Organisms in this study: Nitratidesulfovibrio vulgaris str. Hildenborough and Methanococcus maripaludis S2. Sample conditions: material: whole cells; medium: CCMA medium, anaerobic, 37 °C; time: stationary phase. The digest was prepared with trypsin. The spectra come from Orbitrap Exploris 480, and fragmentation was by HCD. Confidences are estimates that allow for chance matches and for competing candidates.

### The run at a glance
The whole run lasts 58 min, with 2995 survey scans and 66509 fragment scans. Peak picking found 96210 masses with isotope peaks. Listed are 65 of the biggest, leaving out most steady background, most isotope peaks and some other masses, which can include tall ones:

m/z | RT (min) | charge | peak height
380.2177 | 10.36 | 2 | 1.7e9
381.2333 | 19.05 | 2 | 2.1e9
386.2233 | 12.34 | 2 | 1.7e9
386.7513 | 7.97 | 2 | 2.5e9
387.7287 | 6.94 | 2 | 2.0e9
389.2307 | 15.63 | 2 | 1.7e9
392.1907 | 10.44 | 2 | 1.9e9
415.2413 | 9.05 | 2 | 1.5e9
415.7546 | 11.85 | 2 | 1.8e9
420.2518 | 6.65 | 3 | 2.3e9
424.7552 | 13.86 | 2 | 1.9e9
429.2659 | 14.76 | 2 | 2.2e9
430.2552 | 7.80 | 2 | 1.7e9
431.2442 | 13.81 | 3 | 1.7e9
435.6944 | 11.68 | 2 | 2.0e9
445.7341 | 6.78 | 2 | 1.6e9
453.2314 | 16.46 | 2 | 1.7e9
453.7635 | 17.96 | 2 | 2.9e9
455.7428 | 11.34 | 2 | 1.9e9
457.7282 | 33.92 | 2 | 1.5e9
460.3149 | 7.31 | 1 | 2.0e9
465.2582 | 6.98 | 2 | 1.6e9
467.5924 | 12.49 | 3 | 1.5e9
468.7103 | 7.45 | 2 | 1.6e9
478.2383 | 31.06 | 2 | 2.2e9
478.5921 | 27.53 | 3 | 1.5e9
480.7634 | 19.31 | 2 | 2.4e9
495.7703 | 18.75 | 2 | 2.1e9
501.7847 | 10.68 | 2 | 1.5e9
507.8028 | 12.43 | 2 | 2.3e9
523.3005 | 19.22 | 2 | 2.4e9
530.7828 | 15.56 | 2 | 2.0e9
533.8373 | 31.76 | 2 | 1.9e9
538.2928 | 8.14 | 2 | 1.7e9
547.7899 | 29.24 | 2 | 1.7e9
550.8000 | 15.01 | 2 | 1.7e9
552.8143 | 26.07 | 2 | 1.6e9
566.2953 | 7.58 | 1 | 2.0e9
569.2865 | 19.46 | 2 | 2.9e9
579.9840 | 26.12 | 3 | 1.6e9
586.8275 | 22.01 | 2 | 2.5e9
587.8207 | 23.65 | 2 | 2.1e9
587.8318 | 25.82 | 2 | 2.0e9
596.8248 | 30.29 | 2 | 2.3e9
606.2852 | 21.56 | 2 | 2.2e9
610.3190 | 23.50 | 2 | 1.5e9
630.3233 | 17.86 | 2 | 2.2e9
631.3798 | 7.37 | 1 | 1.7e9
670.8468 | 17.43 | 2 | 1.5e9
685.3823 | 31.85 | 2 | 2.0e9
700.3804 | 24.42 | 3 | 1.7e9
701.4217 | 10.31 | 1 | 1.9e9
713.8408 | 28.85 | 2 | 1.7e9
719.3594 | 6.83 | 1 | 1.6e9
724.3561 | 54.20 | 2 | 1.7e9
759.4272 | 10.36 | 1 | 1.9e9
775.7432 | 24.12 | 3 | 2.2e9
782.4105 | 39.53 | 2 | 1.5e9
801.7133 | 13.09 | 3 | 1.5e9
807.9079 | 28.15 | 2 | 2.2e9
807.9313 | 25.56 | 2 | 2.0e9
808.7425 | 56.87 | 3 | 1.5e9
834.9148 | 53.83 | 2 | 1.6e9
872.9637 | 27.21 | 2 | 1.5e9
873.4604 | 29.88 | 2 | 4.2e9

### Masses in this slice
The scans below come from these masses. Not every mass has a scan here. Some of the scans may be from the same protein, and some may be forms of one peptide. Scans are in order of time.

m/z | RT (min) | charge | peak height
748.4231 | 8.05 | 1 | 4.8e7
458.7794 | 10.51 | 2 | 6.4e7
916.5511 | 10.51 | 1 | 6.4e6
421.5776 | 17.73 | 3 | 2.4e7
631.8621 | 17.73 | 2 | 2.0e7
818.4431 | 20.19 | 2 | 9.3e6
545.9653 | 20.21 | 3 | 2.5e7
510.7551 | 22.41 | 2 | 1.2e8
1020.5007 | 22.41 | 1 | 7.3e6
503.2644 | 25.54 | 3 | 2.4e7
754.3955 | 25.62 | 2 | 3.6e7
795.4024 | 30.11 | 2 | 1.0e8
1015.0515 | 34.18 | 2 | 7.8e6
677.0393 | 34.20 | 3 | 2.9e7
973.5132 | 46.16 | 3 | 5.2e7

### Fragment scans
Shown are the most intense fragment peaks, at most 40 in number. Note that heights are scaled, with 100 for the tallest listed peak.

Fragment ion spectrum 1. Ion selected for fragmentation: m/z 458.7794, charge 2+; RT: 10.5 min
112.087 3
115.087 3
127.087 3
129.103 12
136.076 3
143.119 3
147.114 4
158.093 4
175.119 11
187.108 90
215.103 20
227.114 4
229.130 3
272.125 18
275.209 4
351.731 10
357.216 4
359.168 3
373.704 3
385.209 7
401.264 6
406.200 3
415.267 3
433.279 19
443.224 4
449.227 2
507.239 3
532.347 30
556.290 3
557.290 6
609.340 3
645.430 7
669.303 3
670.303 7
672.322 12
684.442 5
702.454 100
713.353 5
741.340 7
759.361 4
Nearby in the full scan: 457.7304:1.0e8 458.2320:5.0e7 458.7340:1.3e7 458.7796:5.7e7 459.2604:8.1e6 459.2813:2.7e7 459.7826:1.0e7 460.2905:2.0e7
Identified fragments: y1 147.11 | y2 275.21 | y4 433.28 | y5 532.35 | y6 645.43 | y7 702.45 | y7²⁺ 351.73 | y8²⁺ 401.26 | b2 215.10 | b3 272.13 | b4 385.21 | y1-H2O 129.10 | y4-H2O 415.27 | y7-H2O 684.44 | a2 187.11 | a4 357.22
Peptide: DVGLVGTKK, confident
From: Sulfite reductase, assimilatory-type (DVU_1597, Q05805, Nitratidesulfovibrio vulgaris)

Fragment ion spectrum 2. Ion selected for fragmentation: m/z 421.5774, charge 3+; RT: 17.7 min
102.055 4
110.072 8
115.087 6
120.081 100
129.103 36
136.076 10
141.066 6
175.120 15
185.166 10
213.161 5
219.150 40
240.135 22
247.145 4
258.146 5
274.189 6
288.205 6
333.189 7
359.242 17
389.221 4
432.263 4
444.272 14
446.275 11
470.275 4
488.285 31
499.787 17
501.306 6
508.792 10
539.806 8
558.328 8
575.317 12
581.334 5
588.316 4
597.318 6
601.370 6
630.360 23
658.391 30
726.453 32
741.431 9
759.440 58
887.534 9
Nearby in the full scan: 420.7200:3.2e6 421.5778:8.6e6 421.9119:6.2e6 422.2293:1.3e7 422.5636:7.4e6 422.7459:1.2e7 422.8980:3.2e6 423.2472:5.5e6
Identified fragments: y1 175.12 | y2 288.21 | y3 359.24 | y4 488.29 | y5 601.37 | y6 658.39 | y7 759.44 | y8 887.53 | y8²⁺ 444.27 | y9²⁺ 508.79 | y10²⁺ 558.33 | b2 247.15 | y4-H2O 470.28 | y7-H2O 741.43 | y9-H2O²⁺ 499.79 | a2 219.15 | internal-EK-H2O 240.14 | internal-EK 258.15 | imm(E) 102.06 | imm(F) 120.08
Peptide: FVEKTGIEAIR, confident
From: Sulfite reductase, assimilatory-type (DVU_1597, Q05805, Nitratidesulfovibrio vulgaris)

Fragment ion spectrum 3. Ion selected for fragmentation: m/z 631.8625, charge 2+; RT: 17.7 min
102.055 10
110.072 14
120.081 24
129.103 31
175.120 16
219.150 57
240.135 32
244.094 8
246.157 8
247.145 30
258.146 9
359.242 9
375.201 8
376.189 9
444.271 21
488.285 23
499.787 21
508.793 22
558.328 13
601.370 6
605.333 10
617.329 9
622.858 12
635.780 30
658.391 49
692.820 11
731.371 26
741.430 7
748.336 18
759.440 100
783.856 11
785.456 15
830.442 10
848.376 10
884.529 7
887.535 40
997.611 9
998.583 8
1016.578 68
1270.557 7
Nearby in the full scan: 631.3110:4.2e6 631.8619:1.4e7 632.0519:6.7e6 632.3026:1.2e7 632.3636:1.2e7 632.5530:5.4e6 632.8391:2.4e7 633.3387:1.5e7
Same neutral mass as scan 2, at another charge and at about the same time. Recurring here: scan 2's y4, y5, y6, y7, y8, y8²⁺, y9²⁺ and y10²⁺.
Identified fragments: y1 175.12 | y3 359.24 | y4 488.29 | y5 601.37 | y6 658.39 | y7 759.44 | y8 887.54 | y8²⁺ 444.27 | y9 1016.58 | y9²⁺ 508.79 | y10²⁺ 558.33 | b2 247.15 | b3 376.19 | b5 605.33 | y7-H2O 741.43 | y9-H2O²⁺ 499.79 | a2 219.15 | parent-H2O²⁺ 622.86 | internal-EK-H2O 240.14 | internal-EK 258.15 | imm(E) 102.06 | imm(F) 120.08
Peptide: FVEKTGIEAIR, confident
From: Sulfite reductase, assimilatory-type (DVU_1597, Q05805, Nitratidesulfovibrio vulgaris)

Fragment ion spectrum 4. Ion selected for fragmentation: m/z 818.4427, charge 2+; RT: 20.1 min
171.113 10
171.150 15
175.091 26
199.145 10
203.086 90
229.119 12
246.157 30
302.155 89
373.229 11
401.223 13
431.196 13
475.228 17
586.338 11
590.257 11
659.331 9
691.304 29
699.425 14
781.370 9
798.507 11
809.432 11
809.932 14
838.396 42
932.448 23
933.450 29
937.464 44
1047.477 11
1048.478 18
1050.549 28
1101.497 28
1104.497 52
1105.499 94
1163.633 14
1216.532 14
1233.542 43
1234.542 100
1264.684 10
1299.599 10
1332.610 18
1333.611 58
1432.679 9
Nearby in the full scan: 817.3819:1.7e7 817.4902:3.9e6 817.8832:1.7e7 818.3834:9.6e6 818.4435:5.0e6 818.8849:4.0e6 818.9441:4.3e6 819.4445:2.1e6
Identified fragments: y8 781.37 | y9 838.40 | y10 937.46 | y11 1050.55 | y12 1163.63 | y13 1264.68 | b5 586.34 | b6 699.43 | parent-H2O²⁺ 809.43 | parent-NH3²⁺ 809.93
Peptide: KGWTLIVGGNSGGHPR, probable
From: Sulfite reductase, assimilatory-type (DVU_1597, Q05805, Nitratidesulfovibrio vulgaris)
Looks chimeric with: MAVVEGDLQTDNDAR (2+), giving b2 203.09 | y2 246.16 | b3 302.16 | b4 401.22 | y4 475.23 | y5 590.26 | y6 691.30 | y8 932.45 | y9 1047.48 | y10 1104.50 | y11 1233.54 | y12 1332.61

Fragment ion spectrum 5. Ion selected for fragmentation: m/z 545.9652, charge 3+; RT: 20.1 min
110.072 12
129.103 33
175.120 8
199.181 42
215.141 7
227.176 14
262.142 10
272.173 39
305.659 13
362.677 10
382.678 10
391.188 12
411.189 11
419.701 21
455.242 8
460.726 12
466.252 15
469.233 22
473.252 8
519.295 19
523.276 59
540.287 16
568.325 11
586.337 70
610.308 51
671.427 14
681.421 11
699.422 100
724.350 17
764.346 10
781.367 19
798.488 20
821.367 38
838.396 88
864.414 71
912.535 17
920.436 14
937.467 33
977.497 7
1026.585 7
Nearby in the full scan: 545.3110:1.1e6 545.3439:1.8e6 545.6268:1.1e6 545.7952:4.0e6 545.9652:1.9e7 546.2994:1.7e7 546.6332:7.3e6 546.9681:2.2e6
Same neutral mass as scan 4, in a different charge state and at about the same time. Recurring here: that scan's b5, b6, y8, y9 and y10.
Identified fragments: y1 175.12 | y2 272.17 | y4 466.25 | y5 523.28 | y5²⁺ 262.14 | y6 610.31 | y6²⁺ 305.66 | y7 724.35 | y7²⁺ 362.68 | y8 781.37 | y8²⁺ 391.19 | y9 838.40 | y9²⁺ 419.70 | y10 937.47 | y10²⁺ 469.23 | b4 473.25 | b5 586.34 | b6 699.42 | b7 798.49 | b9 912.54 | b10 1026.59 | y8-NH3 764.35 | y8-NH3²⁺ 382.68 | y9-NH3 821.37 | y9-NH3²⁺ 411.19 | y10-NH3 920.44 | y10-NH3²⁺ 460.73 | b4-H2O 455.24 | b5-H2O 568.33 | a6 671.43 | parent-NH3³⁺ 540.29 | internal-LI-CO 199.18 | internal-TL 215.14 | internal-LI 227.18 | imm(H) 110.07
Peptide: KGWTLIVGGNSGGHPR, confident
From: Sulfite reductase, assimilatory-type (DVU_1597, Q05805, Nitratidesulfovibrio vulgaris)

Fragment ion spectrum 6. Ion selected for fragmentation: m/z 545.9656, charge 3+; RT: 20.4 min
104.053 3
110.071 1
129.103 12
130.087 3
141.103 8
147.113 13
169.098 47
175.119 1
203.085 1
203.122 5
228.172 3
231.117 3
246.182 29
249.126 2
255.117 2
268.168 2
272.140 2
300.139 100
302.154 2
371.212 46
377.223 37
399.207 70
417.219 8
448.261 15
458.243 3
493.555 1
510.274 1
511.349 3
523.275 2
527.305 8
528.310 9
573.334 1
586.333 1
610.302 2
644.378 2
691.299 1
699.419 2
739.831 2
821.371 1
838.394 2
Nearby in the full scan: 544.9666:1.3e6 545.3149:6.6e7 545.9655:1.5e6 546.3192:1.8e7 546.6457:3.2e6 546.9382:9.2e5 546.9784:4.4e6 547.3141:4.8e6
Same neutral mass and time as scan 5, whose b5, b6, y5, y6 and y9 are here too. So it is probably the same peptide, although on its own this scan gives no match.
Identified fragments: none
Peptide: no reliable match

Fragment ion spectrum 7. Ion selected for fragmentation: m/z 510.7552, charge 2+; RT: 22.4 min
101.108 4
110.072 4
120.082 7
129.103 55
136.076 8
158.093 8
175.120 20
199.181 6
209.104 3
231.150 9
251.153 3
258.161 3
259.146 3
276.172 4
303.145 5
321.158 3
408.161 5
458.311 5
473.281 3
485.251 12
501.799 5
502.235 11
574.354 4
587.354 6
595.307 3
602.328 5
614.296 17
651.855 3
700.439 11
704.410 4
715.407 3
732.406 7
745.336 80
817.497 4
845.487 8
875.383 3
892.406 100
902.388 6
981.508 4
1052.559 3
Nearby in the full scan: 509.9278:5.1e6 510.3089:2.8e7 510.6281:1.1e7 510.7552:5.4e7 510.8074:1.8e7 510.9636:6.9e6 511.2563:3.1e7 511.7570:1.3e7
Identified fragments: y1 175.12 | y3 485.25 | y4 614.30 | y5 745.34 | y6 892.41 | b2 276.17 | y1-NH3 158.09 | y2-NH3 321.16 | y6-NH3 875.38 | b2-H2O 258.16 | b2-NH3 259.15 | a1 101.11 | internal-FME 408.16 | imm(F) 120.08 | imm(Y) 136.08
Peptide: KFMEFYR, confident
From: Sulfite reductase, assimilatory-type (DVU_1597, Q05805, Nitratidesulfovibrio vulgaris)
Looks chimeric with: YRIEGILR (2+), giving y4 458.31 | y5 587.35 | y6 700.44 | b6 732.41 | b7 845.49

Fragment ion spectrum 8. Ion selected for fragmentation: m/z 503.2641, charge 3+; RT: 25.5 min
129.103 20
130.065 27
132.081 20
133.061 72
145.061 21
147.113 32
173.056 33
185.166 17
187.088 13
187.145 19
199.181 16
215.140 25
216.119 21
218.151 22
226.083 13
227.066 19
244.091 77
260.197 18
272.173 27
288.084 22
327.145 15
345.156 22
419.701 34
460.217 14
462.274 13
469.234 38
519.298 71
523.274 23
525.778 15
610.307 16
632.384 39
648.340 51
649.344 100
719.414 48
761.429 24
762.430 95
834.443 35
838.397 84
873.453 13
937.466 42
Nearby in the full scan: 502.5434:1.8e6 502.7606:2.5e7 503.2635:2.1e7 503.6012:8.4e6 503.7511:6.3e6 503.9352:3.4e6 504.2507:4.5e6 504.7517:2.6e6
Compared with scan 5, the neutral mass is about 128.10 Da lighter. Recurring here: that scan's y2, y5, y6, y9, y9²⁺, y10 and y10²⁺. Shifted by that mass: scan 5's b4 to 345.16 (b3 here).
Identified fragments: y2 272.17 | y5 523.27 | y6 610.31 | y9 838.40 | y9²⁺ 419.70 | y10 937.47 | y10²⁺ 469.23 | y11²⁺ 525.78 | b3 345.16 | b3-H2O 327.15
Peptide: GWTLIVGGNSGGHPR, confident
From: Sulfite reductase, assimilatory-type (DVU_1597, Q05805, Nitratidesulfovibrio vulgaris)

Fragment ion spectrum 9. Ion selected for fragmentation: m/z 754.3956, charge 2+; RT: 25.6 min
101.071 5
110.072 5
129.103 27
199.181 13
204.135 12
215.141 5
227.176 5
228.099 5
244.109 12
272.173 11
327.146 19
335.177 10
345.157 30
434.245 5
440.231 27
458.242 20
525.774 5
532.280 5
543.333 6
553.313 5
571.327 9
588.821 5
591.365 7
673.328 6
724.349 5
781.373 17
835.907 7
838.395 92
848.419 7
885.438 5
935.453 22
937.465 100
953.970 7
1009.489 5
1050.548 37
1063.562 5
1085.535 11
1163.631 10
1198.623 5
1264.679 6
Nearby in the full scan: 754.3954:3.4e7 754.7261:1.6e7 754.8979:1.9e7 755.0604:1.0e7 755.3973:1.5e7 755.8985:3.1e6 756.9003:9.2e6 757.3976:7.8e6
Same neutral mass as scan 8, in a different charge state and at about the same time. The peaks in common include that scan's b3, y2, y9, y10 and y11²⁺.
Identified fragments: y2 272.17 | y7 724.35 | y8 781.37 | y9 838.40 | y10 937.47 | y11 1050.55 | y11²⁺ 525.77 | y12 1163.63 | y13 1264.68 | b2 244.11 | b3 345.16 | b4 458.24 | b5 571.33 | b3-H2O 327.15 | b4-H2O 440.23 | b5-H2O 553.31 | a5 543.33 | internal-TL 215.14 | imm(H) 110.07
Peptide: GWTLIVGGNSGGHPR, confident
From: Sulfite reductase, assimilatory-type (DVU_1597, Q05805, Nitratidesulfovibrio vulgaris)
Looks chimeric with: IIQHVSYEDLKSGEVEVMGK (3+), giving y2 204.14 | b2 227.18 | y3 335.18 | y4 434.25 | b5 591.37 | y8 848.42 | y9 935.45 | b9 1085.54

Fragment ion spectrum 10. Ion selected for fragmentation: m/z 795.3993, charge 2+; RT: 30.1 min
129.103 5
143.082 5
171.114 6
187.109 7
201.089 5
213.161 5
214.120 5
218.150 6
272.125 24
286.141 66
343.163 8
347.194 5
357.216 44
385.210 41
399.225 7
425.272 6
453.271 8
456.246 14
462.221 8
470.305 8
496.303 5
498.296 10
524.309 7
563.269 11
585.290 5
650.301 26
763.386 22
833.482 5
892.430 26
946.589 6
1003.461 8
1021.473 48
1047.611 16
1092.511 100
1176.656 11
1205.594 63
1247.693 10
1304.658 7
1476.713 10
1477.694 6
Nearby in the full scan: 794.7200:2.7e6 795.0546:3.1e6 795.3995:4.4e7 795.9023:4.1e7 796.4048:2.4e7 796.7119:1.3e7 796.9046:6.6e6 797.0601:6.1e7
Identified fragments: y2 218.15 | y3 347.19 | y4 462.22 | y5 563.27 | y6 650.30 | y7 763.39 | y8 892.43 | y9 1021.47 | y10 1092.51 | y11 1205.59 | y12 1304.66 | y14 1476.71 | b2 171.11 | b3 286.14 | b4 385.21 | b5 498.30 | y1-H2O 129.10 | y9-H2O 1003.46 | a4 357.22 | internal-AE 201.09 | internal-VL 213.16 | internal-GDV 272.13 | internal-DVLA 399.23
Peptide: IGDVLAEELSTDEAK, confident
From: Sulfite reductase, assimilatory-type (DVU_1597, Q05805, Nitratidesulfovibrio vulgaris)

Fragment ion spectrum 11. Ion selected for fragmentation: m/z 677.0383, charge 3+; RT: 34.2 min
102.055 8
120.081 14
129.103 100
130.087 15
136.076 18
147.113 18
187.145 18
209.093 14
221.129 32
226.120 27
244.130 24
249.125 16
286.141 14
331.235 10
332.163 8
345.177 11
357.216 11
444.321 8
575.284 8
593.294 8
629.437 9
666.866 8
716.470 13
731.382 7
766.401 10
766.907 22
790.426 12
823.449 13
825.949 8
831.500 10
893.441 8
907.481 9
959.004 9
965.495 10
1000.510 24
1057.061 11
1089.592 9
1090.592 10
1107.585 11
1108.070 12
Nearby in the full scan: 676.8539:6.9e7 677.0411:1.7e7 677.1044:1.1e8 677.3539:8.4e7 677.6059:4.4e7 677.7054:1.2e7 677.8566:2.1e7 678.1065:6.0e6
Identified fragments: y10 1089.59 | y14²⁺ 766.40 | b3 286.14 | imm(E) 102.06 | y10 M+1 1090.59
Peptide: IGDVLAEELSTDEAKGLIR, possible
From: Sulfite reductase, assimilatory-type (DVU_1597, Q05805, Nitratidesulfovibrio vulgaris), if the peptide is right
Looks chimeric with: DKTFTIADYAKLDFDEDSGKIALK (4+), giving y1 147.11 | b2 244.13 | y3 331.24 | b3 345.18 | y4 444.32 | b5 593.29 | y6 629.44 | y7 716.47

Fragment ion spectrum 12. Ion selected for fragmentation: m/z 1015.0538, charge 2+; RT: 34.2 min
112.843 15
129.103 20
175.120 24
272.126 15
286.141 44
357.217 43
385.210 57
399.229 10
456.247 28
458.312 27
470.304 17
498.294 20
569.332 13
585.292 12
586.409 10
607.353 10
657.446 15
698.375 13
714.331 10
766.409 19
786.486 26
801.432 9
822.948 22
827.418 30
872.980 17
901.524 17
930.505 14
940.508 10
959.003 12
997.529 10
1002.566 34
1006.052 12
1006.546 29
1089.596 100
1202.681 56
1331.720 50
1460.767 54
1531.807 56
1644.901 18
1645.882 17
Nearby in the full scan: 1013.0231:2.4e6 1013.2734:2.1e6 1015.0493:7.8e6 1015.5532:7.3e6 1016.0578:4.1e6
Against scan 10, this peptide measures about 439.31 Da heavier. Shared peaks include that scan's b3, b4 and b5. Shifted by that mass: scan 10's y2 to 657.45 (y6 here), y3 to 786.49 (y7 here), y4 to 901.52 (y8 here), y5 to 1002.57 (y9 here), y6 to 1089.60 (y10 here).
Identified fragments: y1 175.12 | y4 458.31 | y5 586.41 | y6 657.45 | y7 786.49 | y8 901.52 | y9 1002.57 | y10 1089.60 | y11 1202.68 | y12 1331.72 | y13 1460.77 | y14 1531.81 | y14²⁺ 766.41 | y15 1644.90 | y15²⁺ 822.95 | b3 286.14 | b4 385.21 | b5 498.29 | b6 569.33 | b7 698.38 | b8 827.42 | b9 940.51 | a4 357.22 | parent-H2O²⁺ 1006.05 | parent-NH3²⁺ 1006.55 | internal-GDV 272.13 | internal-DVLA 399.23
Peptide: IGDVLAEELSTDEAKGLIR, confident
From: Sulfite reductase, assimilatory-type (DVU_1597, Q05805, Nitratidesulfovibrio vulgaris)

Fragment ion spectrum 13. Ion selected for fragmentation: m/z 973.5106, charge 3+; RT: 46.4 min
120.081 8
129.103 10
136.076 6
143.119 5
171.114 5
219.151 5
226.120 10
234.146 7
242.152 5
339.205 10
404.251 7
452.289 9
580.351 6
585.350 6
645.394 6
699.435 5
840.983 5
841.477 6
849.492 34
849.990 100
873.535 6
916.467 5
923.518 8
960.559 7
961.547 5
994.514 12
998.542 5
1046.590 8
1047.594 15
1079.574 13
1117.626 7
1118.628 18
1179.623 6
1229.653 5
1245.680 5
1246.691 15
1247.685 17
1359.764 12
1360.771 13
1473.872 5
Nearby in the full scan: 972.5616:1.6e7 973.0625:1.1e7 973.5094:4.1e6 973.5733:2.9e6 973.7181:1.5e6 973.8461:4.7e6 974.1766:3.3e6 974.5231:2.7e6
Identified fragments: y9 998.54 | y16²⁺ 916.47 | y18²⁺ 994.51 | y20²⁺ 1079.57 | y22²⁺ 1179.62 | y1-H2O 129.10 | y8-H2O 923.52 | imm(F) 120.08 | imm(Y) 136.08
Peptide: FGLQDSLGIGVAIEEEYVGHDFPAKVK, possible
From: Sulfite reductase, assimilatory-type (DVU_1597, Q05805, Nitratidesulfovibrio vulgaris), if the peptide is right
Looks chimeric with: VFPGALLQASSGAVLQAVSK (2+), giving y2 234.15 | y4 404.25 | y6 645.39 | y11 1046.59 | y12 1117.63 | y13 1245.68

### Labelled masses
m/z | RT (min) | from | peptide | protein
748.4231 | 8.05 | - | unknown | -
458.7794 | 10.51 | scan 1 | DVGLVGTKK | DVU_1597
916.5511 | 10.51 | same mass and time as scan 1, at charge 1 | DVGLVGTKK | DVU_1597
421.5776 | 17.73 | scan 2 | FVEKTGIEAIR | DVU_1597
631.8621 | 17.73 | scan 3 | FVEKTGIEAIR | DVU_1597
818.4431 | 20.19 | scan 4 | KGWTLIVGGNSGGHPR | DVU_1597
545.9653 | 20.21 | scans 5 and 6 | KGWTLIVGGNSGGHPR | DVU_1597
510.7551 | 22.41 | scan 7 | KFMEFYR | DVU_1597
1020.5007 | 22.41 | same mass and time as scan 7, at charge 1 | KFMEFYR | DVU_1597
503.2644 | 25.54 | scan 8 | GWTLIVGGNSGGHPR | DVU_1597
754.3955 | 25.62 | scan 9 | GWTLIVGGNSGGHPR | DVU_1597
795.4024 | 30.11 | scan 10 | IGDVLAEELSTDEAK | DVU_1597
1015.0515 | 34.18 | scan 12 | IGDVLAEELSTDEAKGLIR | DVU_1597
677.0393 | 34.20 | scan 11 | IGDVLAEELSTDEAKGLIR (uncertain) | DVU_1597, if the peptide is right
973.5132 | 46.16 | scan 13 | FGLQDSLGIGVAIEEEYVGHDFPAKVK (uncertain) | DVU_1597, if the peptide is right

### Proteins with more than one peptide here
- Scans 1, 2, 3, 4, 5, 7, 8, 9, 10 and 12: 7 peptides of Sulfite reductase, assimilatory-type (DVU_1597, Q05805, Nitratidesulfovibrio vulgaris). These scans cover residues 142-191 and 203-213 of its 218 residues. Scans 11 and 13 may belong here too.